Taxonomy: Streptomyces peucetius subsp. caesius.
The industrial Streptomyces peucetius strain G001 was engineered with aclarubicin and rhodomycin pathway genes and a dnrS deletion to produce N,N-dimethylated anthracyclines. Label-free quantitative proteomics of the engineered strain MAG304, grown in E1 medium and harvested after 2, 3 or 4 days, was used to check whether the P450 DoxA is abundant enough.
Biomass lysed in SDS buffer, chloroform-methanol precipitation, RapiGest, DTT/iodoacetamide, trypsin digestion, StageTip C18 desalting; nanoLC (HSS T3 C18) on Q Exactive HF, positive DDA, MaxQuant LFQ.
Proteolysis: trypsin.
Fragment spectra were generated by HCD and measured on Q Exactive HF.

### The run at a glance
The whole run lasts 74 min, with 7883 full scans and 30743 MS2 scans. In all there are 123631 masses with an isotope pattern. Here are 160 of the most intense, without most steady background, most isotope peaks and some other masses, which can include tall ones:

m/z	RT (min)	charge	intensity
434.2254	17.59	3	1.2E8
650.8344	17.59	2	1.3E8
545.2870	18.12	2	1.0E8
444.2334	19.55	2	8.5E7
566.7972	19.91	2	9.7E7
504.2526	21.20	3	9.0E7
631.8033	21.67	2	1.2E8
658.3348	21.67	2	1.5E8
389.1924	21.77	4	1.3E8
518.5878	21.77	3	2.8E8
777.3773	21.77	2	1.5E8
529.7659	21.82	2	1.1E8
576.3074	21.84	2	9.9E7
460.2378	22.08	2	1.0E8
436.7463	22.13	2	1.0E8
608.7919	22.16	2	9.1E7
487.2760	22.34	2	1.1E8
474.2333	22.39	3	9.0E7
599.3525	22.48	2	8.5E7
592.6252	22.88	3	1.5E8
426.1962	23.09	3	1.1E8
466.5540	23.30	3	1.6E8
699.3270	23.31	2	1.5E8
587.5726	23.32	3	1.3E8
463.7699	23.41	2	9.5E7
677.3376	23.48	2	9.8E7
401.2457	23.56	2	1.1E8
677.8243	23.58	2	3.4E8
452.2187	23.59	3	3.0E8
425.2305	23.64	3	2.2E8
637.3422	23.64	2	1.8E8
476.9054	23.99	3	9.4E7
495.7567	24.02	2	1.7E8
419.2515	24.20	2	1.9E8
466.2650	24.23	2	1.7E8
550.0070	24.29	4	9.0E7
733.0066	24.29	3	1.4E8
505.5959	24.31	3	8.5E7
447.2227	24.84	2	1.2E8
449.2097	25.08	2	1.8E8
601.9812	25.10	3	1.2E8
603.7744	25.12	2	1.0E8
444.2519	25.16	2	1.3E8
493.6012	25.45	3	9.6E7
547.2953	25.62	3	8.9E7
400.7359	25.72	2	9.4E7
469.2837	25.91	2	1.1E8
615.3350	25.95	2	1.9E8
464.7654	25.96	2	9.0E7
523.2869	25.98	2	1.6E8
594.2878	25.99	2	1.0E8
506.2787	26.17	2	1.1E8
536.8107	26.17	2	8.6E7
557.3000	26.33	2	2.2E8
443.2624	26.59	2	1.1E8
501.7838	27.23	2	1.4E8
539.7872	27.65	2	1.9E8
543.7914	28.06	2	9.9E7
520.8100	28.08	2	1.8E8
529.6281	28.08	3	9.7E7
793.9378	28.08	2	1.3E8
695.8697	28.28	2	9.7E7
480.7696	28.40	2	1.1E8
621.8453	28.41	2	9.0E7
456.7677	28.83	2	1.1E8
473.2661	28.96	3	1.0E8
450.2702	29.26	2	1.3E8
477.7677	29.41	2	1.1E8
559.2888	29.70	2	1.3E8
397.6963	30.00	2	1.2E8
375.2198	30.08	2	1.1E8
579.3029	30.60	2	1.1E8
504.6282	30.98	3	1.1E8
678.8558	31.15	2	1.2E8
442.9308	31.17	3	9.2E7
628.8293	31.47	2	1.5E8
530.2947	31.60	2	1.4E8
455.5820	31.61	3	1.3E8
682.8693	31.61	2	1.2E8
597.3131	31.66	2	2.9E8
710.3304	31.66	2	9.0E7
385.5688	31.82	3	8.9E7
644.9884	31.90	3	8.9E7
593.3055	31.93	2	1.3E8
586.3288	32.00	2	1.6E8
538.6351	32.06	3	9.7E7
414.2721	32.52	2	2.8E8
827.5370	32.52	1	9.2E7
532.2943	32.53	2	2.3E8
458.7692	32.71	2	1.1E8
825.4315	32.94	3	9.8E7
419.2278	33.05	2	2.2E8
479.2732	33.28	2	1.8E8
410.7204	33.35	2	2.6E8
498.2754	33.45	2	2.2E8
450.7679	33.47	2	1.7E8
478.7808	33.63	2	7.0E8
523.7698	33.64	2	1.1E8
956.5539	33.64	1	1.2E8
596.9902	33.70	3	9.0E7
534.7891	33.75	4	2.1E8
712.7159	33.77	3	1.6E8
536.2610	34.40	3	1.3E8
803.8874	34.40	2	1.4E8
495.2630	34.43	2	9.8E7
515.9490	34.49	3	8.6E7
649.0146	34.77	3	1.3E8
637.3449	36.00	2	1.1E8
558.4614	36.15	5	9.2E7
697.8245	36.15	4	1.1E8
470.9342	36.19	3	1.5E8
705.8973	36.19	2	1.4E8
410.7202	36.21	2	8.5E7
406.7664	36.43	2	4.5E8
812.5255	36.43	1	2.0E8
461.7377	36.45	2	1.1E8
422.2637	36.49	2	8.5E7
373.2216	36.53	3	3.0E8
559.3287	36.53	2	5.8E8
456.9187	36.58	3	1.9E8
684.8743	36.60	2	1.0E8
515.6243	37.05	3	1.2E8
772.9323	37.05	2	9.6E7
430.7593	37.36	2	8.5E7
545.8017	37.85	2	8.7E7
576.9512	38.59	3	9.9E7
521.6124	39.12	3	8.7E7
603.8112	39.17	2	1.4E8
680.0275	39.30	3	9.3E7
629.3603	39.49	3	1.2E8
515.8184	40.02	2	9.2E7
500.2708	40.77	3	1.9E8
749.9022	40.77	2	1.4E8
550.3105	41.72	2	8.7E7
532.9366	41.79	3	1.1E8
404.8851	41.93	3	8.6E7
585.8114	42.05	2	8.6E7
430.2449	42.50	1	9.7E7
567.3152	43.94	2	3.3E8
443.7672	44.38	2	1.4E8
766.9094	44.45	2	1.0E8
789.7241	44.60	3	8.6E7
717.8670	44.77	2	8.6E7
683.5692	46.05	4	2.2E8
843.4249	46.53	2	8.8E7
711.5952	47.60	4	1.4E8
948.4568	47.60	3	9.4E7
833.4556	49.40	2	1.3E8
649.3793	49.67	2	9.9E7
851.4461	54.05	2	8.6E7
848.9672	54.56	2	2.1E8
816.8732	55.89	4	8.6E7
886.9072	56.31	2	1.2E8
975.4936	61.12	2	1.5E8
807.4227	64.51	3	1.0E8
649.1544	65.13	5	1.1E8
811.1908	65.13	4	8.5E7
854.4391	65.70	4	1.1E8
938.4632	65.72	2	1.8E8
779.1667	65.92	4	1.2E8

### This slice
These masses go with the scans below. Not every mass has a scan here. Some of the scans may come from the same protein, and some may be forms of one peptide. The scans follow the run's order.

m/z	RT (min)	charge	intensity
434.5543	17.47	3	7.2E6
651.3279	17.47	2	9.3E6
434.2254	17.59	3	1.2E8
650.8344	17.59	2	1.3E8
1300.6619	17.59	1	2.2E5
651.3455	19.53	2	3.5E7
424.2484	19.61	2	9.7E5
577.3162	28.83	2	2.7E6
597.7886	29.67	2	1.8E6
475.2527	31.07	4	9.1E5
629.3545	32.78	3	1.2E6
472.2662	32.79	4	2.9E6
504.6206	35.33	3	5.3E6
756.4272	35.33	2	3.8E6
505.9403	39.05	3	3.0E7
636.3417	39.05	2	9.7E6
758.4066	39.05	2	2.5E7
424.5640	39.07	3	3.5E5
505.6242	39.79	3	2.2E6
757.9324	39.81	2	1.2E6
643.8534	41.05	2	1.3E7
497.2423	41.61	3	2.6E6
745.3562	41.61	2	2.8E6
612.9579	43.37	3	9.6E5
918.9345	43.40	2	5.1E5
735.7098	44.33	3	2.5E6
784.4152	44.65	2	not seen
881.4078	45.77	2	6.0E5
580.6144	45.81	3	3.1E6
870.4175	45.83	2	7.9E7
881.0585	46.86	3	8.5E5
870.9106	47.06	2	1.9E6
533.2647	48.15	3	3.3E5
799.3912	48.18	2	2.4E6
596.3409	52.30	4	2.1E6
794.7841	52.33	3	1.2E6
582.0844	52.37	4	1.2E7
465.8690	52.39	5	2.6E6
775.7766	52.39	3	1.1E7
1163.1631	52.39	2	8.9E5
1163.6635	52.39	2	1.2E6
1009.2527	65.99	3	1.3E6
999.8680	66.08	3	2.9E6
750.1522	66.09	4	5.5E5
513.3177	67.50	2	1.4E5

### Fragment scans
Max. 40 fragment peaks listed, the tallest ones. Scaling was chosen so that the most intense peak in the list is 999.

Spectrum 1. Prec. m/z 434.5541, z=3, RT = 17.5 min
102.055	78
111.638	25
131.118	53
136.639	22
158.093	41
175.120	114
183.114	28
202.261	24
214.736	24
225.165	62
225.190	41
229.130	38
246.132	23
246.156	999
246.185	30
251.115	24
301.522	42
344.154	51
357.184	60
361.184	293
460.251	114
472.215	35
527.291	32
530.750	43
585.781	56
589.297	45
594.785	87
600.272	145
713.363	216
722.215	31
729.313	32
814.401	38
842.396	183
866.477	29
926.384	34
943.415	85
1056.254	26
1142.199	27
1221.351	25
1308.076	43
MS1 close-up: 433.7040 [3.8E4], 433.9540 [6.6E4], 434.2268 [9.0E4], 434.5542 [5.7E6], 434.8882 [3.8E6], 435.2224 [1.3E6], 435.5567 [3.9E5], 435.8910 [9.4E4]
Peaks accounted for: 102.055 [immonium E]; 158.093 [y1-NH3+]; 175.120 [y1+]; 229.130 [y2-NH3+]; 246.156 [y2+]; 344.154 [y3-NH3+]; 357.184 [b6++]; 361.184 [y3+]; 460.251 [y4+]; 472.215 [int(READ)]; 527.291 [b4+]; 530.750 [y9++]; 585.781 [y10-H2O++]; 589.297 [y5+]; 594.785 [y10++]; 713.363 [b6+]; 814.401 [a7+]; 842.396 [b7+]
First choice: IQREADEVN[+0.9840]AR
How sure: near certain

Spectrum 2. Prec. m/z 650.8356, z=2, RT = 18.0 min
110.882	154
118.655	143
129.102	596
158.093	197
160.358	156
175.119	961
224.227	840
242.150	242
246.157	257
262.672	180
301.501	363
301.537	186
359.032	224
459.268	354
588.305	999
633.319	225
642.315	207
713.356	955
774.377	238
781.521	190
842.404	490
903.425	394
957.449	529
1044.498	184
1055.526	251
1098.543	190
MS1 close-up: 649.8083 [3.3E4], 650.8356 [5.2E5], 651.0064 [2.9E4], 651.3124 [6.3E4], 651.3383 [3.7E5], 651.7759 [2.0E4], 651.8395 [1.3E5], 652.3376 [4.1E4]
Relative to scan 1, this peptide measures about 0.98 Da lighter. Shared peaks include that scan's b6+, b7+, y1+ and y2+. Moved by the same mass: scan 1's y4+ to 459.268, y5+ to 588.305.
Peaks accounted for: 158.093 [y1-NH3+]; 175.119 [y1+]; 242.150 [b2+]; 246.157 [y2+]; 459.268 [y4+]; 588.305 [y5+]; 642.315 [precursor-NH3++]; 713.356 [b6+]; 774.377 [y7+]; 842.404 [b7+]; 903.425 [y8+]; 1055.526 [b9+]
First choice: IQREADEVNAR
How sure: near certain

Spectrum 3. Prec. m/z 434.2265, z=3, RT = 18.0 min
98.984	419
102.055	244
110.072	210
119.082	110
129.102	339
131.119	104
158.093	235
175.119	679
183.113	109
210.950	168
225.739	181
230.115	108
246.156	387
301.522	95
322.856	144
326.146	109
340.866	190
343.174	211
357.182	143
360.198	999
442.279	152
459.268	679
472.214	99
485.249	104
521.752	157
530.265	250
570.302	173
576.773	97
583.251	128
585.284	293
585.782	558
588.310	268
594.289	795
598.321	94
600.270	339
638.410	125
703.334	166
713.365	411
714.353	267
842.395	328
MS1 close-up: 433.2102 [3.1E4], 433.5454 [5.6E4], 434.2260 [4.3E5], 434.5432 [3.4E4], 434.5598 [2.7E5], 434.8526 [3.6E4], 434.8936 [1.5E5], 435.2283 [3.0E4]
The same neutral mass as scan 2, at another charge and at about the same time. The peaks in common include that scan's b6+, b7+, y1+, y2+, y4+ and y5+.
Peaks accounted for: 102.055 [immonium E]; 158.093 [y1-NH3+]; 175.119 [y1+]; 246.156 [y2+]; 343.174 [y3-NH3+]; 357.182 [b6++]; 360.198 [y3+]; 459.268 [y4+]; 472.214 [int(READ)]; 485.249 [int(QREA)]; 521.752 [y9-NH3++]; 530.265 [y9++]; 570.302 [y5-H2O+]; 585.284 [y10-H2O++]; 585.782 [y10-NH3++]; 588.310 [y5+]; 594.289 [y10++]; 703.334 [y6+]; 713.365 [b6+]; 842.395 [b7+]
First choice: IQREADEVNAR
How sure: near certain

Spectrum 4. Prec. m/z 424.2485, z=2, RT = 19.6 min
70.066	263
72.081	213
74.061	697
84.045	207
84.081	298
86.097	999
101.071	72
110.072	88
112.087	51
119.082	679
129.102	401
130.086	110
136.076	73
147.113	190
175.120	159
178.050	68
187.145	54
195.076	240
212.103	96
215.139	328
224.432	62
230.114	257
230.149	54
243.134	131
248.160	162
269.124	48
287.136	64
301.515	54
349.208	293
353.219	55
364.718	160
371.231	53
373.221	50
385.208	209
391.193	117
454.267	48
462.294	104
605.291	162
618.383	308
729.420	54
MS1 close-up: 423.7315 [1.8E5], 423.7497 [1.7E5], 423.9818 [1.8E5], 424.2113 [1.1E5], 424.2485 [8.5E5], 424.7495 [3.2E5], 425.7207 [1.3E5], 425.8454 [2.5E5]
Peaks accounted for: 72.081 [immonium V]; 74.061 [a1+]; 84.045 [immonium Q-NH3]; 84.081 [immonium K-NH3]; 86.097 [immonium L/I]; 101.071 [immonium Q]; 129.102 [y1-H2O+]; 130.086 [y1-NH3+]; 147.113 [y1+]; 187.145 [int(IT-CO)]; 212.103 [b2-H2O+]; 215.139 [int(IT)]; 230.114 [b2+]; 230.149 [y2-H2O+]; 248.160 [y2+]; 269.124 [b3-H2O+]; 287.136 [b3+]; 349.208 [y3+]; 364.718 [y7-H2O++]; 371.231 [int(GVIT)]; 462.294 [y4+]; 618.383 [y6+]; 729.420 [y7-NH3+]
First choice: TQGVITTK
How sure: near certain

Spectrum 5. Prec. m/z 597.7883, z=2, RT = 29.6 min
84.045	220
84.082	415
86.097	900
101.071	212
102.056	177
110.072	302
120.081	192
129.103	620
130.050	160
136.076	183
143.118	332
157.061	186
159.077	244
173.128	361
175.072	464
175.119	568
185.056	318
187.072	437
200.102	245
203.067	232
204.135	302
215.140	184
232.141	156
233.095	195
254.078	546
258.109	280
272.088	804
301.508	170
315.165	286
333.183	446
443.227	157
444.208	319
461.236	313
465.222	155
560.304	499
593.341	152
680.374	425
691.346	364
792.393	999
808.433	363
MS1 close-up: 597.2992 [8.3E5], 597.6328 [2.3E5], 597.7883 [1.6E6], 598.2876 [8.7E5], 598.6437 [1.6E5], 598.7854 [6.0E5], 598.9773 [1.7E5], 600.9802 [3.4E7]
Peaks accounted for: 84.045 [immonium E-H2O]; 84.082 [immonium K-NH3]; 86.097 [immonium L/I]; 101.071 [immonium Q]; 102.056 [immonium E]; 129.103 [y1-H2O+]; 159.077 [int(EG-CO)]; 175.072 [a2+]; 185.056 [b2-H2O+]; 187.072 [int(EG)]; 203.067 [b2+]; 204.135 [y2+]; 215.140 [int(LT)]; 233.095 [int(TM)]; 258.109 [int(QE)]; 272.088 [b3-H2O+]; 315.165 [y3-H2O+]; 443.227 [y4-H2O+]; 444.208 [y4-NH3+]; 461.236 [y4+]; 560.304 [y5+]; 691.346 [y6+]; 792.393 [y7+]
First choice: DSSLTMVQEGK
How sure: near certain

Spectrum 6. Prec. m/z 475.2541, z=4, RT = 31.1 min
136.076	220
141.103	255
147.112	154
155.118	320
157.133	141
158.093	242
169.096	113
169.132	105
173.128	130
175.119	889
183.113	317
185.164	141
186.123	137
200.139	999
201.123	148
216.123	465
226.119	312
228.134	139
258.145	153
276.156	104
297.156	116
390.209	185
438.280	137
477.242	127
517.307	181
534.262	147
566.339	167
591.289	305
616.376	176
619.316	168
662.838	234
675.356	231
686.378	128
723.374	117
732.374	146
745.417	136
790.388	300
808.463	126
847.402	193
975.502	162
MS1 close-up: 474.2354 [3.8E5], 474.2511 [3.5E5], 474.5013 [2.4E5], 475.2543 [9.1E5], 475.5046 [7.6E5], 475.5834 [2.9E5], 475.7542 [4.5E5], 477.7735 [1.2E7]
Peaks accounted for: -
First choice: unknown

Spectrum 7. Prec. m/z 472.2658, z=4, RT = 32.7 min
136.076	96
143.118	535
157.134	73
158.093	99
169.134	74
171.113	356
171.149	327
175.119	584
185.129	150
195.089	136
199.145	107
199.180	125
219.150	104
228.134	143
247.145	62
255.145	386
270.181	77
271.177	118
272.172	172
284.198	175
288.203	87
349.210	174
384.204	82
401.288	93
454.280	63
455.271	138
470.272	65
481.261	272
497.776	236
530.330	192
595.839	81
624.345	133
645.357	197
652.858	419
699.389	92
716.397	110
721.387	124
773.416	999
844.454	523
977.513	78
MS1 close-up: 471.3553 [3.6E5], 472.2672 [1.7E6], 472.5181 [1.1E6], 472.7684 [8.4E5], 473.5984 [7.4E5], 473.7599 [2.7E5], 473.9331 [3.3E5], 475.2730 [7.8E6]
Peaks accounted for: 158.093 [y1-NH3+]; 171.149 [a2+]; 175.119 [y1+]; 195.089 [int(HG)]; 199.145 [b2+]; 219.150 [int(VF-CO)]; 247.145 [int(VF)]; 255.145 [y2-NH3+]; 272.172 [y2+]; 349.210 [y6++]; 384.204 [int(FVH)]; 470.272 [y4+]; 481.261 [y14+++]; 497.776 [y9++]; 595.839 [y11++]; 624.345 [y12++]; 652.858 [y13++]; 721.387 [y14++]; 844.454 [y16++]; 977.513 [y9-NH3+]
First choice: VVFVHGGPVPAEARPTPR
How sure: near certain

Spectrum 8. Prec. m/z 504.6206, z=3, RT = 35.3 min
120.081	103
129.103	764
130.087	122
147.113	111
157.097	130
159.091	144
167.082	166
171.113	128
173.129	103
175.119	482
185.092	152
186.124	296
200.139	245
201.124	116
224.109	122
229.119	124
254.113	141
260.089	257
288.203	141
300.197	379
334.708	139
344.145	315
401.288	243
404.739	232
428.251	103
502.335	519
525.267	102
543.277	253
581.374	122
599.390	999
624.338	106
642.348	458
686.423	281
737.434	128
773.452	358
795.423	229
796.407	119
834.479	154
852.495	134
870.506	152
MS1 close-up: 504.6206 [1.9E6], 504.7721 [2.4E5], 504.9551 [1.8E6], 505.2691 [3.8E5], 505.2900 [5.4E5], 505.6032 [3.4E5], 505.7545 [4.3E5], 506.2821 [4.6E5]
Peaks accounted for: 157.097 [int(PS-CO)]; 167.082 [int(PS-H2O)]; 175.119 [y1+]; 185.092 [int(PS)]; 200.139 [b2+]; 201.124 [int(VE-CO)]; 229.119 [int(VE)]; 288.203 [y2+]; 300.197 [y5++]; 334.708 [y6-H2O++]; 344.145 [int(VED)]; 401.288 [y3+]; 428.251 [b4+]; 502.335 [y4+]; 525.267 [b5-H2O+]; 543.277 [b5+]; 581.374 [y5-H2O+]; 599.390 [y5+]; 624.338 [b6-H2O+]; 642.348 [b6+]; 686.423 [y6+]; 773.452 [y7+]; 852.495 [y8-H2O+]; 870.506 [y8+]
First choice: AKVEDVPSSPTLIR
How sure: near certain

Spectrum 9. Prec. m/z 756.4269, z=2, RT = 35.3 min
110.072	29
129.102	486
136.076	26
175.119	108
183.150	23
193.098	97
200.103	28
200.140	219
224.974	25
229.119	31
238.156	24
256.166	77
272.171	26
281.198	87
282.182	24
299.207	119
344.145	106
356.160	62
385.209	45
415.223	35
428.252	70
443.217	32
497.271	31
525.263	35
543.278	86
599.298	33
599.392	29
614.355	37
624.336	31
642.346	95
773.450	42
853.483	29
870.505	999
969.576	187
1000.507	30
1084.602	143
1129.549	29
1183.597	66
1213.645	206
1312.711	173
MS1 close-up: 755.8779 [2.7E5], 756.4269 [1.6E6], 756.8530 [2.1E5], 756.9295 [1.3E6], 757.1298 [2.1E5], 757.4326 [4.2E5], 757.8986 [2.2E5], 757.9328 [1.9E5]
The same neutral mass as scan 8, in a different charge state and at about the same time. Recurring here: that scan's b2+, b4+, b5+, b6+, y1+, y5+, y7+ and y8+.
Peaks accounted for: 175.119 [y1+]; 200.140 [b2+]; 229.119 [int(VE)]; 281.198 [b3-H2O+]; 282.182 [b3-NH3+]; 299.207 [b3+]; 344.145 [int(VED)]; 428.252 [b4+]; 443.217 [int(VEDV)]; 525.263 [b5-H2O+]; 543.278 [b5+]; 599.392 [y5+]; 614.355 [a6+]; 624.336 [b6-H2O+]; 642.346 [b6+]; 773.450 [y7+]; 853.483 [y8-NH3+]; 870.505 [y8+]; 969.576 [y9+]; 1084.602 [y10+]; 1213.645 [y11+]; 1312.711 [y12+]
First choice: AKVEDVPSSPTLIR
How sure: near certain

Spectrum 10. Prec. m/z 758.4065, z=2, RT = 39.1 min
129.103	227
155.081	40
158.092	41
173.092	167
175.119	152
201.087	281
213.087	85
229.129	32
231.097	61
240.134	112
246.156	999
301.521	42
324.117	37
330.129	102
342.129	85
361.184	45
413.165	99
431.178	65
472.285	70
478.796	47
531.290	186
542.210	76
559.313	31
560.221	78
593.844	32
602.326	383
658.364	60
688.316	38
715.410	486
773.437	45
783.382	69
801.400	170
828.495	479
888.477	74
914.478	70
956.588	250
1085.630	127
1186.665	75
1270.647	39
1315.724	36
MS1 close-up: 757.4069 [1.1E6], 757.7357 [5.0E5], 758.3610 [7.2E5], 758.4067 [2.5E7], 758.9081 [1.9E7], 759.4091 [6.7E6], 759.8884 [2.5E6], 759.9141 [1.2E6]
Peaks accounted for: 158.092 [y1-NH3+]; 173.092 [a2+]; 175.119 [y1+]; 201.087 [b2+]; 213.087 [int(ET-H2O)]; 229.129 [y2-NH3+]; 231.097 [int(ET)]; 246.156 [y2+]; 330.129 [b3+]; 361.184 [y3+]; 413.165 [b4-H2O+]; 431.178 [b4+]; 478.796 [y9++]; 531.290 [y5+]; 542.210 [b5-H2O+]; 560.221 [b5+]; 593.844 [y11++]; 602.326 [y6+]; 658.364 [y12++]; 688.316 [b6+]; 715.410 [y7+]; 783.382 [b7-H2O+]; 801.400 [b7+]; 828.495 [y8+]; 914.478 [b8+]; 956.588 [y9+]; 1085.630 [y10+]; 1270.647 [b12+]; 1315.724 [y12+]
First choice: AEETEKLIAGIDAR
How sure: near certain

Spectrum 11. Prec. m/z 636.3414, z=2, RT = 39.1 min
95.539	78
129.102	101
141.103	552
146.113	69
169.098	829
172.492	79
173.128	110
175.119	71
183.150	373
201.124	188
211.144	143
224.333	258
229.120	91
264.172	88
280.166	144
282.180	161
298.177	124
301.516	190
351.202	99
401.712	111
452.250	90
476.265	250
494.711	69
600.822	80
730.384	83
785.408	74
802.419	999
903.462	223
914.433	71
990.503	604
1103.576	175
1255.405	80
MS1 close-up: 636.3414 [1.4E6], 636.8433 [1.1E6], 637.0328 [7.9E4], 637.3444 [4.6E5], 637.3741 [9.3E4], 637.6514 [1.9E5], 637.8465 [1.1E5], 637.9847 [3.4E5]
Peaks accounted for: 141.103 [a2+]; 169.098 [b2+]; 173.128 [int(IS-CO)]; 175.119 [y1+]; 183.150 [int(PI-CO)]; 201.124 [int(IS)]; 211.144 [int(PI)]; 264.172 [b3-H2O+]; 280.166 [int(PIS-H2O)]; 282.180 [b3+]; 298.177 [int(PIS)]; 351.202 [b4-H2O+]; 401.712 [y7++]; 452.250 [b5-H2O+]; 476.265 [y4+]; 600.822 [y11++]; 785.408 [y7-NH3+]; 802.419 [y7+]; 903.462 [y8+]; 990.503 [y9+]; 1103.576 [y10+]
First choice: APISTPQTPFGR
How sure: near certain

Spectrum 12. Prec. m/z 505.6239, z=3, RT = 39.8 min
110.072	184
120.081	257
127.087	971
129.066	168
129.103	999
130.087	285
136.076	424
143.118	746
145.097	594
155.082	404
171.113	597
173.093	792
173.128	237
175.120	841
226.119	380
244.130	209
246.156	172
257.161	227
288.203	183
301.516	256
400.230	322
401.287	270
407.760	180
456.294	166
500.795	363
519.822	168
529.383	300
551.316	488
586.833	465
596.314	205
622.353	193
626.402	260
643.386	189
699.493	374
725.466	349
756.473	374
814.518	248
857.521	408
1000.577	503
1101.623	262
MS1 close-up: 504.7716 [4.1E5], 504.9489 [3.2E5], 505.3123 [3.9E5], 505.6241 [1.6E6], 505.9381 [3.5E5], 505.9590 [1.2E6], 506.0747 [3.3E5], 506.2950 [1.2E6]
Peaks accounted for: 143.118 [a2+]; 145.097 [int(AT-CO)]; 155.082 [int(AT-H2O)]; 171.113 [b2+]; 173.093 [int(AT)]; 175.120 [y1+]; 226.119 [int(ATA-H2O)]; 244.130 [int(ATA)]; 288.203 [y2+]; 401.287 [y3+]; 407.760 [y7++]; 500.795 [y9++]; 529.383 [y4+]; 551.316 [y10++]; 586.833 [y11++]; 622.353 [y12++]; 699.493 [y6+]; 814.518 [y7+]; 1000.577 [y9+]; 1101.623 [y10+]
First choice: VATAATGEDGLKLLR
How sure: near certain

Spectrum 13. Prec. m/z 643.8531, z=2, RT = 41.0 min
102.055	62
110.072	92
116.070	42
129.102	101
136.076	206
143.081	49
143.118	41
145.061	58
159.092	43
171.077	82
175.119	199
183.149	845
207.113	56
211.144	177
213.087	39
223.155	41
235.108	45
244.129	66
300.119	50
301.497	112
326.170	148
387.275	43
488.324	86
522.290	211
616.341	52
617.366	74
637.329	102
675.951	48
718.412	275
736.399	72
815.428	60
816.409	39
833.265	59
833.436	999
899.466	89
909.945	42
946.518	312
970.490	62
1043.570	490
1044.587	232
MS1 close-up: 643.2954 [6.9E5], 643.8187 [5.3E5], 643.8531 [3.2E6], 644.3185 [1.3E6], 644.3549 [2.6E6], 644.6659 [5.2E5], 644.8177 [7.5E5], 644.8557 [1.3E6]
Peaks accounted for: 102.055 [immonium E]; 145.061 [b2+]; 175.119 [y1+]; 183.149 [int(PI-CO)]; 211.144 [int(PI)]; 244.129 [b3+]; 326.170 [int(PID)]; 387.275 [y3+]; 488.324 [y4+]; 522.290 [y9++]; 617.366 [y5+]; 718.412 [y6+]; 815.428 [y7-H2O+]; 816.409 [y7-NH3+]; 833.436 [y7+]; 946.518 [y8+]; 1043.570 [y9+]
First choice: SGVPIDTETIVR
How sure: near certain

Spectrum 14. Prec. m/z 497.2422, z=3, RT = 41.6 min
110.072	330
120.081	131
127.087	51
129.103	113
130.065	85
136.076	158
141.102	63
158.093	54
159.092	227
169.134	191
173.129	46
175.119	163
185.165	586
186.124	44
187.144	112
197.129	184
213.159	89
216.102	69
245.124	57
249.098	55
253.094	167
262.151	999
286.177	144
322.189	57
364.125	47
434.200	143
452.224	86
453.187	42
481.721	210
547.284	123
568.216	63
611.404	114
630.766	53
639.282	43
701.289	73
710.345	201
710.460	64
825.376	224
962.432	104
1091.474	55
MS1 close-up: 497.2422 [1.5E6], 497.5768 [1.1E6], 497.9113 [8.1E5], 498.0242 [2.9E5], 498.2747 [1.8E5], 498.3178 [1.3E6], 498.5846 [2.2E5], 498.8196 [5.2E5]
Peaks accounted for: 110.072 [immonium H]; 136.076 [immonium Y]; 158.093 [y1-NH3+]; 159.092 [immonium W]; 175.119 [y1+]; 185.165 [a2+]; 213.159 [b2+]; 245.124 [y2-NH3+]; 253.094 [int(HD)]; 262.151 [y2+]; 434.200 [y4+]; 453.187 [int(WEH)]; 481.721 [y8++]; 547.284 [y5+]; 568.216 [int(WEHD)]; 630.766 [y10-NH3++]; 639.282 [y10++]; 710.345 [y6+]; 825.376 [y7+]; 962.432 [y8+]; 1091.474 [y9+]
First choice: LVWEHDYLGDSR
How sure: near certain

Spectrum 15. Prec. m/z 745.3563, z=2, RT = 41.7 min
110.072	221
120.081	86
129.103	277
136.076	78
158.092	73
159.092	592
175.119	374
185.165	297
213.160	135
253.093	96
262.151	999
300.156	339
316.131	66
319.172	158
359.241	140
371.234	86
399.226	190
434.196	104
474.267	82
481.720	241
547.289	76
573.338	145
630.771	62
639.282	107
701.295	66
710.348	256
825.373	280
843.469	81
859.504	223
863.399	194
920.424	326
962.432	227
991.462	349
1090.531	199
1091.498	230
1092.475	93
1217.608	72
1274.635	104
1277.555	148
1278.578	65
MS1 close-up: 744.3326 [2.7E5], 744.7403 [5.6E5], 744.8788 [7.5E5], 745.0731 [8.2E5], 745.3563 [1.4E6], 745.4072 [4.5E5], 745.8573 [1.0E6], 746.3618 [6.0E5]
Same neutral mass as scan 14, in a different charge state and at about the same time. The peaks in common include scan 14's y2+, y4+, y5+, y6+, y7+, y8+, y8++ and y10++.
Peaks accounted for: 110.072 [immonium H]; 136.076 [immonium Y]; 158.092 [y1-NH3+]; 159.092 [immonium W]; 175.119 [y1+]; 185.165 [a2+]; 213.160 [b2+]; 253.093 [int(HD)]; 262.151 [y2+]; 316.131 [int(WE)]; 434.196 [y4+]; 481.720 [y8++]; 547.289 [y5+]; 630.771 [y10-NH3++]; 639.282 [y10++]; 710.348 [y6+]; 825.373 [y7+]; 962.432 [y8+]; 1277.555 [y10+]
First choice: LVWEHDYLGDSR
How sure: near certain

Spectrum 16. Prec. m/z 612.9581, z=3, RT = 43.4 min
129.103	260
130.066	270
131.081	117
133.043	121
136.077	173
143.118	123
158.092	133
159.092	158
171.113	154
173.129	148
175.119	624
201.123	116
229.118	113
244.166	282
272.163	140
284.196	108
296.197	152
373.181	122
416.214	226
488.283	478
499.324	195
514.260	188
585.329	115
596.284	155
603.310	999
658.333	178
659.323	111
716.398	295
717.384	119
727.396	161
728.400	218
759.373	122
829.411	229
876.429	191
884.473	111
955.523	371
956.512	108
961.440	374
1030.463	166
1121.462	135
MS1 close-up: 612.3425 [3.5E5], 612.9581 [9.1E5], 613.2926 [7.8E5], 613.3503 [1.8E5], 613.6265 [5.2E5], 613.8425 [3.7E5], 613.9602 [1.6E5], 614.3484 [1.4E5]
Peaks accounted for: 133.043 [immonium C(cam)]; 158.092 [y1-NH3+]; 159.092 [immonium W]; 175.119 [y1+]; 201.123 [int(ID-CO)]; 229.118 [int(ID)]; 373.181 [b3+]; 488.283 [y4+]; 603.310 [y5+]; 658.333 [b5+]; 716.398 [y6+]; 759.373 [b6+]; 876.429 [y7+]; 961.440 [b8+]; 1121.462 [b9+]
First choice: TDRVWTSDC[+57.0215]IDALER
How sure: near certain

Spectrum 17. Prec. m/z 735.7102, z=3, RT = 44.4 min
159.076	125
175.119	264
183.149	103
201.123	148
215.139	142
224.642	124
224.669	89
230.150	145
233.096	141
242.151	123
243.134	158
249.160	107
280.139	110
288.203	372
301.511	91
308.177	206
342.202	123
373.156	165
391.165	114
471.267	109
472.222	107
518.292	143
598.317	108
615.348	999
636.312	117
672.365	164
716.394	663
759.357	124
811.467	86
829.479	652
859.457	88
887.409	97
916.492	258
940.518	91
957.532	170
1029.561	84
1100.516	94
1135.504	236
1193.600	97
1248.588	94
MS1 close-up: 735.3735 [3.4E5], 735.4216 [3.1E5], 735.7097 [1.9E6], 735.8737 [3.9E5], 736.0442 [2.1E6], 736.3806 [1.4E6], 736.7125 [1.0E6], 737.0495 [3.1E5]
Peaks accounted for: 159.076 [b2+]; 175.119 [y1+]; 201.123 [int(TV)]; 215.139 [int(LT)]; 230.150 [int(TK)]; 233.096 [int(MT)]; 242.151 [int(LQ)]; 243.134 [int(EL)]; 288.203 [y2+]; 308.177 [y5++]; 373.156 [b4-H2O+]; 391.165 [b4+]; 472.222 [b5-H2O+]; 518.292 [y4+]; 598.317 [y5-NH3+]; 615.348 [y5+]; 716.394 [y6+]; 811.467 [y7-H2O+]; 829.479 [y7+]; 940.518 [y8-NH3+]; 957.532 [y8+]; 1135.504 [b11+]; 1248.588 [b12+]
First choice: SAMTVTKN[+0.9840]GEDLQLTPTELR
How sure: likely

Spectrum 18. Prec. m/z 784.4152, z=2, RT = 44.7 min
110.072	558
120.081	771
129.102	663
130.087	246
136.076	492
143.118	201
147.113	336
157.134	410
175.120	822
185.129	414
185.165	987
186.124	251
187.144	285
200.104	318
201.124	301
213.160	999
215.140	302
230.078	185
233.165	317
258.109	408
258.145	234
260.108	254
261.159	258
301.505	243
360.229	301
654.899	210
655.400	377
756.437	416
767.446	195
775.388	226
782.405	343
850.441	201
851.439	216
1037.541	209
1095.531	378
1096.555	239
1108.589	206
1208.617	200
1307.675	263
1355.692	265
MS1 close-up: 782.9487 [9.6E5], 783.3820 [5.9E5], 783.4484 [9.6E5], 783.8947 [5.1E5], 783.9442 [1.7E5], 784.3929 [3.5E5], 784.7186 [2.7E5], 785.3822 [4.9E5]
Peaks accounted for: -
First choice: not identified

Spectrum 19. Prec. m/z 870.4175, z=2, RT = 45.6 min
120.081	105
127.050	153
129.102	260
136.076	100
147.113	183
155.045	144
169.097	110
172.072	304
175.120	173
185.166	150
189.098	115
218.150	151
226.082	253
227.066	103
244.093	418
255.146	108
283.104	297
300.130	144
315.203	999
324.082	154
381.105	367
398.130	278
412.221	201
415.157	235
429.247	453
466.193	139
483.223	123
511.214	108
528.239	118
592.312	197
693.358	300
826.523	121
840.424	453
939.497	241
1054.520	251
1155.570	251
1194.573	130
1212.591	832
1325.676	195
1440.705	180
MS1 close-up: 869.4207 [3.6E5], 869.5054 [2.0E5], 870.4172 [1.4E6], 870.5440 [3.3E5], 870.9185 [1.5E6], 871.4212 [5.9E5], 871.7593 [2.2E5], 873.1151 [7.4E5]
Peaks accounted for: 120.081 [immonium F]; 129.102 [y1-H2O+]; 136.076 [immonium Y]; 147.113 [y1+]; 155.045 [b2-NH3+]; 169.097 [int(PA)]; 172.072 [b2+]; 218.150 [y2+]; 244.093 [int(QD)]; 283.104 [b3-NH3+]; 300.130 [b3+]; 315.203 [y3+]; 398.130 [b4-NH3+]; 412.221 [y4-NH3+]; 415.157 [b4+]; 429.247 [y4+]; 511.214 [b5-NH3+]; 528.239 [b5+]; 592.312 [y5+]; 693.358 [y6+]; 840.424 [y7+]; 939.497 [y8+]; 1054.520 [y9+]; 1155.570 [y10+]; 1194.573 [y11-H2O+]; 1212.591 [y11+]; 1325.676 [y12+]; 1440.705 [y13+]
First choice: GNQDLGTDVFTYNPAK
How sure: near certain

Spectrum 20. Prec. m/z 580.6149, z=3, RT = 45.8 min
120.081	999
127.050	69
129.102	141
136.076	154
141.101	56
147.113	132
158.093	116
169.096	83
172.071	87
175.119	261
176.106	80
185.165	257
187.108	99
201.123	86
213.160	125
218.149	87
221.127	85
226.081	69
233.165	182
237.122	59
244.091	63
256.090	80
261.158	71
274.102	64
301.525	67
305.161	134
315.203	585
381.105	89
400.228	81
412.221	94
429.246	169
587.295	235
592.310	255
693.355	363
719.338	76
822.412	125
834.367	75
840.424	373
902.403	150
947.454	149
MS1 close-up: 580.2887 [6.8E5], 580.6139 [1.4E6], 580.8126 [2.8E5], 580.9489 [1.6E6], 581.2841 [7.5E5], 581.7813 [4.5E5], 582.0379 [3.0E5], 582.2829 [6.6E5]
The same neutral mass as scan 19, in a different charge state and at about the same time. Shared peaks include that scan's b2+, y1+, y2+, y3+, y4+, y5+, y6+ and y7+.
Peaks accounted for: 120.081 [immonium F]; 129.102 [y1-H2O+]; 136.076 [immonium Y]; 141.101 [int(PA-CO)]; 147.113 [y1+]; 169.096 [int(PA)]; 172.071 [b2+]; 201.123 [y2-NH3+]; 218.149 [y2+]; 244.091 [int(QD)]; 256.090 [int(GTD-H2O)]; 274.102 [int(GTD)]; 315.203 [y3+]; 412.221 [y4-NH3+]; 429.246 [y4+]; 592.310 [y5+]; 693.355 [y6+]; 822.412 [y7-H2O+]; 840.424 [y7+]
First choice: GNQDLGTDVFTYNPAK
How sure: near certain

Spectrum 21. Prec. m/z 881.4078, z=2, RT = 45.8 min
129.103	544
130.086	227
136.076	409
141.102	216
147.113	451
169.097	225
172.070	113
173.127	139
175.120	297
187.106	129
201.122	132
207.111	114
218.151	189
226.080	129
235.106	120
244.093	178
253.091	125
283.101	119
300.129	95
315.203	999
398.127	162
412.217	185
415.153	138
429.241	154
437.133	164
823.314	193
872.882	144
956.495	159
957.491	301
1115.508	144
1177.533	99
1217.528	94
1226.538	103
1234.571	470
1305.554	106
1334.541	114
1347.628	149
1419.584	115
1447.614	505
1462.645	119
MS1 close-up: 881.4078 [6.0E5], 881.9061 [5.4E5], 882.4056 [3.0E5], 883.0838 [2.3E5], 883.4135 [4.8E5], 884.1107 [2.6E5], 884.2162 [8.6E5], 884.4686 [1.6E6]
Relative to scan 20, this peptide measures about 21.98 Da heavier. Shared peaks include that scan's b2+, y1+, y2+, y3+ and y4+.
Peaks accounted for: 129.103 [y1-H2O+]; 130.086 [y1-NH3+]; 136.076 [immonium Y]; 141.102 [int(PA-CO)]; 147.113 [y1+]; 169.097 [int(PA)]; 172.070 [b2+]; 201.122 [y2-NH3+]; 218.151 [y2+]; 244.093 [int(QD)]; 283.101 [b3-NH3+]; 300.129 [b3+]; 315.203 [y3+]; 398.127 [b4-NH3+]; 412.217 [y4-NH3+]; 415.153 [b4+]; 429.241 [y4+]; 823.314 [b8+]; 872.882 [precursor-NH3++]; 1177.533 [y10+]; 1217.528 [y11-NH3+]; 1234.571 [y11+]; 1447.614 [b13+]
First choice: GNQDLGTDVFTYNPAK + a sodium ion in place of a proton (+21.982 Da) (site open)
How sure: very likely

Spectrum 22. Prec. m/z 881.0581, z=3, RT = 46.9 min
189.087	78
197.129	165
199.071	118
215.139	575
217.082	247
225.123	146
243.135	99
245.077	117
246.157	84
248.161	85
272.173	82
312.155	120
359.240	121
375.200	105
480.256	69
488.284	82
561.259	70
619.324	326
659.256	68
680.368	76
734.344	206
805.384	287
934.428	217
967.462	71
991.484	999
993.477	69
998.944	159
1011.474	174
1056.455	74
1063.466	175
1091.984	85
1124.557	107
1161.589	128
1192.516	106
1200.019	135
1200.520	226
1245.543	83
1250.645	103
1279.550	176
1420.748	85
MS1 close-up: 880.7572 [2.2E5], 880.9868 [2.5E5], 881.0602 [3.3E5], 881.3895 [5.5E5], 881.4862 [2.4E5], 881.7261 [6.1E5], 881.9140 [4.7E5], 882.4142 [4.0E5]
Peaks accounted for: 189.087 [int(SE-CO)]; 199.071 [int(SE-H2O)]; 215.139 [a2+]; 217.082 [int(SE)]; 225.123 [b2-H2O+]; 243.135 [b2+]; 246.157 [y2+]; 312.155 [b3-H2O+]; 359.240 [y3+]; 488.284 [y4+]; 619.324 [y5+]; 734.344 [y6+]; 805.384 [y7+]; 934.428 [y8+]; 998.944 [y17++]; 1056.455 [y18++]; 1063.466 [y9+]; 1091.984 [y19++]; 1192.516 [y10+]; 1200.019 [y21++]; 1200.520 [y21++ isotope]; 1245.543 [b11-H2O+]; 1279.550 [y11+]
First choice: ELSEADGERFEVSEEEADMELAR
How sure: near certain

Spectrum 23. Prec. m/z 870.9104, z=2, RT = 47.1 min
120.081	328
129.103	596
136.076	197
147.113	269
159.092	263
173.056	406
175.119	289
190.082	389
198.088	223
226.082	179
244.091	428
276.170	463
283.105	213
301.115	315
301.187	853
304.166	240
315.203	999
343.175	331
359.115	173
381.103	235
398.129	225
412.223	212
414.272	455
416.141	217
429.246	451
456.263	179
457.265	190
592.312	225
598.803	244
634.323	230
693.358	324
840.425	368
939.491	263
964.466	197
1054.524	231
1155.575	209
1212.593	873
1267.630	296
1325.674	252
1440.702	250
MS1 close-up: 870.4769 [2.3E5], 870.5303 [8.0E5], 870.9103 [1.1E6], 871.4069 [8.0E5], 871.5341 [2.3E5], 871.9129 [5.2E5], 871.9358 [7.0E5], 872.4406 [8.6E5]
Compared with scan 20, the neutral mass is about 0.98 Da heavier. The peaks in common include that scan's y1+, y3+, y4+, y5+, y6+ and y7+. Moved by the same mass: that scan's b2+ to 173.056.
Peaks accounted for: 120.081 [immonium F]; 129.103 [y1-H2O+]; 136.076 [immonium Y]; 147.113 [y1+]; 173.056 [b2+]; 244.091 [int(N[+0.9840]Q)]; 283.105 [b3-H2O+]; 301.115 [b3+]; 315.203 [y3+]; 398.129 [b4-H2O+]; 412.223 [y4-NH3+]; 416.141 [b4+]; 429.246 [y4+]; 592.312 [y5+]; 693.358 [y6+]; 840.425 [y7+]; 939.491 [y8+]; 1054.524 [y9+]; 1155.575 [y10+]; 1212.593 [y11+]; 1325.674 [y12+]; 1440.702 [y13+]
First choice: GN[+0.9840]QDLGTDVFTYNPAK
How sure: very likely

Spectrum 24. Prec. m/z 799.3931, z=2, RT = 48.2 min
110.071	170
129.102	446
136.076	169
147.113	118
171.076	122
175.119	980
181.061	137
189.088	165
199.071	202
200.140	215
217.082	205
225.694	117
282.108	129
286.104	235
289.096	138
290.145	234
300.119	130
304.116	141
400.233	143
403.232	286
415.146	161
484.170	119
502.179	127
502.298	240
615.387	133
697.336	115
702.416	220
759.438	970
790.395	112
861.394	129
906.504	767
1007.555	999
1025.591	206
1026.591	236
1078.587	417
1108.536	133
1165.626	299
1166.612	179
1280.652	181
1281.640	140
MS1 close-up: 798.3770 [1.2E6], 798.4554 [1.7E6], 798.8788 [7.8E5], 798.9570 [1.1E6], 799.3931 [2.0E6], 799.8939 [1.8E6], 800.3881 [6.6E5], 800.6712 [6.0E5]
Peaks accounted for: 175.119 [y1+]; 189.088 [a2+]; 199.071 [b2-H2O+]; 217.082 [b2+]; 286.104 [int(STD-H2O)]; 290.145 [y2+]; 300.119 [b3-H2O+]; 304.116 [int(STD)]; 403.232 [y3+]; 415.146 [b4-H2O+]; 502.179 [b5-H2O+]; 502.298 [y4+]; 615.387 [y5+]; 702.416 [y6+]; 759.438 [y7+]; 790.395 [precursor-H2O++]; 906.504 [y8+]; 1007.555 [y9+]; 1078.587 [y10+]; 1165.626 [y11+]; 1280.652 [y12+]
First choice: ESTDSATFGSLVIDR
How sure: near certain

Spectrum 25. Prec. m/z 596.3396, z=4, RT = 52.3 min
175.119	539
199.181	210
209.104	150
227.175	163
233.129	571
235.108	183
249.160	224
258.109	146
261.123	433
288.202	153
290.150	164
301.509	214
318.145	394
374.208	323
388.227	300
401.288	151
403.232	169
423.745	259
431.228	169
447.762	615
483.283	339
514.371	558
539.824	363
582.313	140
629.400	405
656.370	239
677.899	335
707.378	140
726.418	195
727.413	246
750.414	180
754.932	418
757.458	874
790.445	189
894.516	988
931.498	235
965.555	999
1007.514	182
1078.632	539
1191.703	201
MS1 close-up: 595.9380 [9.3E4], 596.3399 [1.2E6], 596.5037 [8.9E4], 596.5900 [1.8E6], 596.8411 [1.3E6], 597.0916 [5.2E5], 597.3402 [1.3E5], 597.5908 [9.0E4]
Peaks accounted for: 175.119 [y1+]; 199.181 [int(LL-CO)]; 209.104 [int(AH)]; 227.175 [int(LL)]; 233.129 [int(PY-CO)]; 261.123 [int(PY)]; 288.202 [y2+]; 318.145 [int(GPY)]; 374.208 [int(PYL)]; 401.288 [y3+]; 431.228 [int(GPYL)]; 447.762 [y7++]; 483.283 [y8++]; 514.371 [y4+]; 539.824 [y9++]; 629.400 [y5+]; 656.370 [b5+]; 677.899 [y11++]; 726.418 [y12++]; 754.932 [y13++]; 757.458 [y6+]; 790.445 [y14++]; 894.516 [y7+]; 931.498 [b8+]; 965.555 [y8+]; 1078.632 [y9+]; 1191.703 [y10+]
First choice: K[+57.0215]QKVDFAGPYLLAHQDLLIR
How sure: long shot
Competing matches: KQK[+57.0215]VDFAGPYLLAHQDLLIR - long shot; [+57.0215]-KQKVDFAGPYLLAHQDLLIR - long shot

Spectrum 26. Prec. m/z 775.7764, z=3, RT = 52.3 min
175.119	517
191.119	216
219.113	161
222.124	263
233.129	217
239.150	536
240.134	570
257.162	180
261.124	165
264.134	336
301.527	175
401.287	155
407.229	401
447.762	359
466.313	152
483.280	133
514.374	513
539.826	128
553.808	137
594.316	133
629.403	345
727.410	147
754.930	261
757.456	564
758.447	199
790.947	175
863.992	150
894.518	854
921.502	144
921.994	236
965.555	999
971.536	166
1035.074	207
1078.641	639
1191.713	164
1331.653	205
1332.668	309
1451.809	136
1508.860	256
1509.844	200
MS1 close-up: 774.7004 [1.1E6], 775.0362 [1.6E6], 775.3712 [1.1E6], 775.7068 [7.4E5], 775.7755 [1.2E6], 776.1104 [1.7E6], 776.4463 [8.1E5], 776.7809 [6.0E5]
Peaks accounted for: 175.119 [y1+]; 191.119 [int(FA-CO)]; 219.113 [int(FA)]; 233.129 [int(PY-CO)]; 239.150 [b2-H2O+]; 240.134 [b2-NH3+]; 257.162 [b2+]; 261.124 [int(PY)]; 401.287 [y3+]; 447.762 [y7++]; 466.313 [b4-H2O+]; 483.280 [y8++]; 514.374 [y4+]; 539.826 [y9++]; 629.403 [y5+]; 754.930 [y13++]; 757.456 [y6+]; 863.992 [y15++]; 894.518 [y7+]; 921.502 [y16++]; 965.555 [y8+]; 971.536 [b9+]; 1035.074 [y18++]; 1078.641 [y9+]; 1191.713 [y10+]; 1508.860 [y13+]
First choice: KQKVDFAGPYLLAHQDLLIR
How sure: near certain

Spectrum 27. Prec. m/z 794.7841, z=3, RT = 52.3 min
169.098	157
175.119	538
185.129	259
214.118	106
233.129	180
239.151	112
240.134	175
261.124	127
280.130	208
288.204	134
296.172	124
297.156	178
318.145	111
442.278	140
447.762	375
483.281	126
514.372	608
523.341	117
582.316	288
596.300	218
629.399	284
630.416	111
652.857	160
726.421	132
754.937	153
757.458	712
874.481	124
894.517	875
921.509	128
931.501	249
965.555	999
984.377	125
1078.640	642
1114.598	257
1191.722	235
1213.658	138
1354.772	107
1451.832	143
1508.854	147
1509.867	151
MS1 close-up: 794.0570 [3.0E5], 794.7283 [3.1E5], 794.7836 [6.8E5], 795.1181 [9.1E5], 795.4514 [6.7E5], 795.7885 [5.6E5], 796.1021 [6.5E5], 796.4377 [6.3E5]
Relative to scan 26, this peptide measures about 57.02 Da heavier. The peaks in common include scan 26's y7++, y8+, y8++, y9+, y10+, y13+, y13++ and y16++.
Peaks accounted for: 175.119 [y1+]; 185.129 [int(LA)]; 233.129 [int(PY-CO)]; 261.124 [int(PY)]; 288.204 [y2+]; 296.172 [b2-H2O+]; 297.156 [b2-NH3+]; 318.145 [int(GPY)]; 442.278 [b3+]; 447.762 [y7++]; 483.281 [y8++]; 514.372 [y4+]; 523.341 [b4-H2O+]; 629.399 [y5+]; 652.857 [b11++]; 726.421 [y12++]; 754.937 [y13++]; 757.458 [y6+]; 874.481 [b7+]; 894.517 [y7+]; 921.509 [y16++]; 931.501 [b8+]; 965.555 [y8+]; 1078.640 [y9+]; 1191.722 [y10+]; 1451.832 [y12+]; 1508.854 [y13+]; 1509.867 [y13+ isotope]
First choice: [+57.0215]-KQKVDFAGPYLLAHQDLLIR
How sure: likely

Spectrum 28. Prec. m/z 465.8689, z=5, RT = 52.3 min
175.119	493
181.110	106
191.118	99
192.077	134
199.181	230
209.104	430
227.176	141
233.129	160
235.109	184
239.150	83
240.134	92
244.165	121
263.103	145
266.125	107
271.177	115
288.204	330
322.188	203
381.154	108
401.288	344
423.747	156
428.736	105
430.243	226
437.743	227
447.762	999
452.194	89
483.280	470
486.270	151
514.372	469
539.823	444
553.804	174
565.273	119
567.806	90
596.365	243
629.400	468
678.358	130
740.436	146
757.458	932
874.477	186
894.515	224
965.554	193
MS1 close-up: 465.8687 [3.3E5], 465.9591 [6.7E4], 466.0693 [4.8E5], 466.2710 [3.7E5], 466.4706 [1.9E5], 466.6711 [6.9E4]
Same neutral mass as scan 26, in a different charge state and at about the same time. Recurring here: scan 26's y4+, y5+, y6+, y7+, y7++, y8+, y8++ and y9++.
Peaks accounted for: 175.119 [y1+]; 181.110 [int(AH-CO)]; 199.181 [int(LL-CO)]; 209.104 [int(AH)]; 227.176 [int(LL)]; 235.109 [int(DF-CO)]; 239.150 [b2-H2O+]; 240.134 [b2-NH3+]; 263.103 [int(DF)]; 266.125 [int(HQ)]; 271.177 [y2-NH3+]; 288.204 [y2+]; 322.188 [int(LAH)]; 381.154 [int(HQD)]; 401.288 [y3+]; 428.736 [b8-H2O++]; 437.743 [b8++]; 447.762 [y7++]; 483.280 [y8++]; 486.270 [b9++]; 514.372 [y4+]; 539.823 [y9++]; 567.806 [b10++]; 596.365 [y10++]; 629.400 [y5+]; 740.436 [y6-NH3+]; 757.458 [y6+]; 874.477 [b8+]; 894.515 [y7+]; 965.554 [y8+]
First choice: KQKVDFAGPYLLAHQDLLIR
How sure: near certain

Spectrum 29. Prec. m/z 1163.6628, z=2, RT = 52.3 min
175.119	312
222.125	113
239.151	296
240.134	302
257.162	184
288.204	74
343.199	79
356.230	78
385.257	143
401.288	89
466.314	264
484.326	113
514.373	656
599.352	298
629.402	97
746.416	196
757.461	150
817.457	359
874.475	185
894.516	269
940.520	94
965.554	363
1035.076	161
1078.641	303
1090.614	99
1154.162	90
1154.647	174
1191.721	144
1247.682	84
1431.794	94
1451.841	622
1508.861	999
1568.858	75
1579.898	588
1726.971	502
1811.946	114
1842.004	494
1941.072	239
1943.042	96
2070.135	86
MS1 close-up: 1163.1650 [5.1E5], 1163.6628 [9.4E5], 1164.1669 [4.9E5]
Peaks accounted for: 175.119 [y1+]; 239.151 [b2-H2O+]; 240.134 [b2-NH3+]; 257.162 [b2+]; 288.204 [y2+]; 343.199 [int(KVD)]; 356.230 [int(QKV)]; 385.257 [b3+]; 401.288 [y3+]; 466.314 [b4-H2O+]; 484.326 [b4+]; 514.373 [y4+]; 599.352 [b5+]; 629.402 [y5+]; 746.416 [b6+]; 757.461 [y6+]; 817.457 [b7+]; 874.475 [b8+]; 894.516 [y7+]; 965.554 [y8+]; 1035.076 [y18++]; 1078.641 [y9+]; 1154.162 [precursor-H2O++]; 1154.647 [precursor-NH3++]; 1191.721 [y10+]; 1247.682 [b11+]; 1431.794 [b13+]; 1451.841 [y12+]; 1508.861 [y13+]; 1568.858 [b14+]; 1579.898 [y14+]; 1726.971 [y15+]; 1811.946 [b16+]; 1842.004 [y16+]; 1941.072 [y17+]
First choice: KQKVDFAGPYLLAHQDLLIR as its M+1 isotope
How sure: near certain

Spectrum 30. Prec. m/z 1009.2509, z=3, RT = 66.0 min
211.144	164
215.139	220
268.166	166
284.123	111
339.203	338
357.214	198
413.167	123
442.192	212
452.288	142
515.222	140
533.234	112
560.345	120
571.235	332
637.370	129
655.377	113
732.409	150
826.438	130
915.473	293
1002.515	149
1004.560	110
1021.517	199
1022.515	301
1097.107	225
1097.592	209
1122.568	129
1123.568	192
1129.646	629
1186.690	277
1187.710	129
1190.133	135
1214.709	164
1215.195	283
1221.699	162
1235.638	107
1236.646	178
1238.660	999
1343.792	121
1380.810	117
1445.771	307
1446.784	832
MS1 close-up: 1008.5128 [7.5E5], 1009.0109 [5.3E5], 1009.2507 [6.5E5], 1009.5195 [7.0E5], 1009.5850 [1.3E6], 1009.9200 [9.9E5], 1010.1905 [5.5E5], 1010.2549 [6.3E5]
Peaks accounted for: 268.166 [int(GLP)]; 339.203 [b4-H2O+]; 357.214 [b4+]; 452.288 [b5-H2O+]; 560.345 [y5+]; 637.370 [b7-H2O+]; 655.377 [b7+]; 915.473 [y8+]; 1002.515 [y9+]; 1097.592 [y10-H2O+]; 1129.646 [y21++]; 1186.690 [b13-NH3+]; 1214.709 [y23++]
First choice: AALTLQGLPAGPLRLPLVELSPEETAQLK
How sure: very likely

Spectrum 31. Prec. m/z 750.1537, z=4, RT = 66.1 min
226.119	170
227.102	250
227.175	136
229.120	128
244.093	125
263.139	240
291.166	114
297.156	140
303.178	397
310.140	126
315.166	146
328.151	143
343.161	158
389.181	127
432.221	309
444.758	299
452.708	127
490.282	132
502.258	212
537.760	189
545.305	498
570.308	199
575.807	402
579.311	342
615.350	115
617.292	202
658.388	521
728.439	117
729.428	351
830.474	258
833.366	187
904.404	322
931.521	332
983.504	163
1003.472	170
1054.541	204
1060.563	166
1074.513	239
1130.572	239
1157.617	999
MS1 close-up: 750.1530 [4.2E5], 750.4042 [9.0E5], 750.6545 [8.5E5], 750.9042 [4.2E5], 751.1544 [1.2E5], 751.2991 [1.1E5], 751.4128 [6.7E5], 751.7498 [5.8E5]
Peaks accounted for: 226.119 [int(PQ)]; 227.102 [int(PE)]; 227.175 [b2+]; 229.120 [int(LD)]; 244.093 [int(EGG)]; 303.178 [y2+]; 310.140 [int(PET-H2O)]; 328.151 [int(PET)]; 343.161 [int(VEGG)]; 389.181 [int(PQY)]; 432.221 [y3+]; 545.305 [y4+]; 570.308 [y10-H2O++]; 579.311 [y10++]; 615.350 [b5+]; 617.292 [int(PQYLD)]; 658.388 [y5+]; 728.439 [b6+]; 729.428 [y6+]; 830.474 [y7+]; 931.521 [y8+]; 1060.563 [y9+]; 1130.572 [b10+]; 1157.617 [y10+]
First choice: LLPQYLDTDAVAVVEGGVPETTALLEQR
How sure: very likely

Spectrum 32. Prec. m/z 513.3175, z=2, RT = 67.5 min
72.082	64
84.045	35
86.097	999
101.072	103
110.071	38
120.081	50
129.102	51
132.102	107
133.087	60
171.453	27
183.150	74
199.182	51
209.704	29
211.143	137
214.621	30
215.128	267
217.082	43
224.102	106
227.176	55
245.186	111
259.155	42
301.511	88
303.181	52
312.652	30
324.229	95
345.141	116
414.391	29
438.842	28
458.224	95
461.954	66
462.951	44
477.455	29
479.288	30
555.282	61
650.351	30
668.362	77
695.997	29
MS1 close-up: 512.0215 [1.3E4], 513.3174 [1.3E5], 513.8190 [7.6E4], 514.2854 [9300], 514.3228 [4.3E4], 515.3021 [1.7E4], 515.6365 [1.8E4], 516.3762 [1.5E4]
Peaks accounted for: 84.045 [immonium Q-NH3]; 86.097 [immonium L/I]; 101.072 [immonium Q]; 132.102 [y1+]; 183.150 [int(LP-CO)]; 211.143 [int(LP)]; 217.082 [b2+]; 227.176 [y2-H2O+]; 245.186 [y2+]; 324.229 [int(LPI)]; 345.141 [b3+]; 458.224 [b4+]; 555.282 [b5+]; 650.351 [b6-H2O+]; 668.362 [b6+]
First choice: TDQLPIILL
How sure: near certain

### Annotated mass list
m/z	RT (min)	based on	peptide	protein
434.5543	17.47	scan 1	IQREADEVN[+0.9840]AR	-
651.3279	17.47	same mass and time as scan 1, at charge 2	IQREADEVN[+0.9840]AR	-
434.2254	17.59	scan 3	IQREADEVNAR	-
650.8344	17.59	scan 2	IQREADEVNAR	-
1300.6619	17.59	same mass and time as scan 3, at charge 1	IQREADEVNAR	-
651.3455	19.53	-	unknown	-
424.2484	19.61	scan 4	TQGVITTK	dapA
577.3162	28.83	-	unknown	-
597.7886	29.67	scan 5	DSSLTMVQEGK	-
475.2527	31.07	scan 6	unknown	-
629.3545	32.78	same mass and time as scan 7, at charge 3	VVFVHGGPVPAEARPTPR	-
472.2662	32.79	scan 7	VVFVHGGPVPAEARPTPR	-
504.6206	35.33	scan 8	AKVEDVPSSPTLIR	afsQ1
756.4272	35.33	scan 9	AKVEDVPSSPTLIR	afsQ1
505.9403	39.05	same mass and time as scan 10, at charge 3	AEETEKLIAGIDAR	-
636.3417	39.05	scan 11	APISTPQTPFGR	dapA
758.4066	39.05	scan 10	AEETEKLIAGIDAR	-
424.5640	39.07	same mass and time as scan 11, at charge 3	APISTPQTPFGR	dapA
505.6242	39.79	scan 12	VATAATGEDGLKLLR	afsQ1
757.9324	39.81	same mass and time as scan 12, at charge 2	VATAATGEDGLKLLR	afsQ1
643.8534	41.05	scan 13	SGVPIDTETIVR	dapA
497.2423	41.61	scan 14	LVWEHDYLGDSR	afsQ1
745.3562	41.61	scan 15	LVWEHDYLGDSR	afsQ1
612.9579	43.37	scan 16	TDRVWTSDC[+57.0215]IDALER	-
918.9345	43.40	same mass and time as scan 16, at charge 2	TDRVWTSDC[+57.0215]IDALER	-
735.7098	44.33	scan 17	SAMTVTKN[+0.9840]GEDLQLTPTELR (uncertain)	afsQ1, if the peptide is right
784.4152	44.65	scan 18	unknown	-
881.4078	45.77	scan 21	GNQDLGTDVFTYNPAK, carrying a sodium ion in place of a proton (+21.982 Da) at an undetermined site	-
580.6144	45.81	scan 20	GNQDLGTDVFTYNPAK	-
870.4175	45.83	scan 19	GNQDLGTDVFTYNPAK	-
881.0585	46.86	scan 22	ELSEADGERFEVSEEEADMELAR	-
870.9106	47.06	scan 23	GN[+0.9840]QDLGTDVFTYNPAK	-
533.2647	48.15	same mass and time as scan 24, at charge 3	ESTDSATFGSLVIDR	afsQ1
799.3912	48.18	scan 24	ESTDSATFGSLVIDR	afsQ1
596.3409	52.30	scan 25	K[+57.0215]QKVDFAGPYLLAHQDLLIR (only a guess)	-
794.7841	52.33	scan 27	[+57.0215]-KQKVDFAGPYLLAHQDLLIR (uncertain)	-
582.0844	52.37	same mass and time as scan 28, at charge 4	KQKVDFAGPYLLAHQDLLIR	-
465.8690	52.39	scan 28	KQKVDFAGPYLLAHQDLLIR	-
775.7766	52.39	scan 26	KQKVDFAGPYLLAHQDLLIR	-
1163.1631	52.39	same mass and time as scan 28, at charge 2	KQKVDFAGPYLLAHQDLLIR	-
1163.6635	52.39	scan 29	KQKVDFAGPYLLAHQDLLIR as its M+1 isotope	-
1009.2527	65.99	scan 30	AALTLQGLPAGPLRLPLVELSPEETAQLK	dapA
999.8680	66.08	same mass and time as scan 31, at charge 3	LLPQYLDTDAVAVVEGGVPETTALLEQR	-
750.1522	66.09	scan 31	LLPQYLDTDAVAVVEGGVPETTALLEQR	-
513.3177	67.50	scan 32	TDQLPIILL	afsQ1

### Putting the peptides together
- Scans 4, 11, 13 and 30: 4 peptides of 4-hydroxy-tetrahydrodipicolinate synthase (dapA, A0ABY6ICP1). These scans cover residues 2-13, 148-159 and 253-289 of its 299 residues.
- Scans 8, 9, 12, 14, 15, 24 and 32: 5 peptides of Two-component system response regulator AfsQ1 (afsQ1, A0ABY6IHY3). These scans cover residues 28-42, 70-78, 122-136, 177-188 and 199-212 of its 225 residues. Scan 17 may belong here too.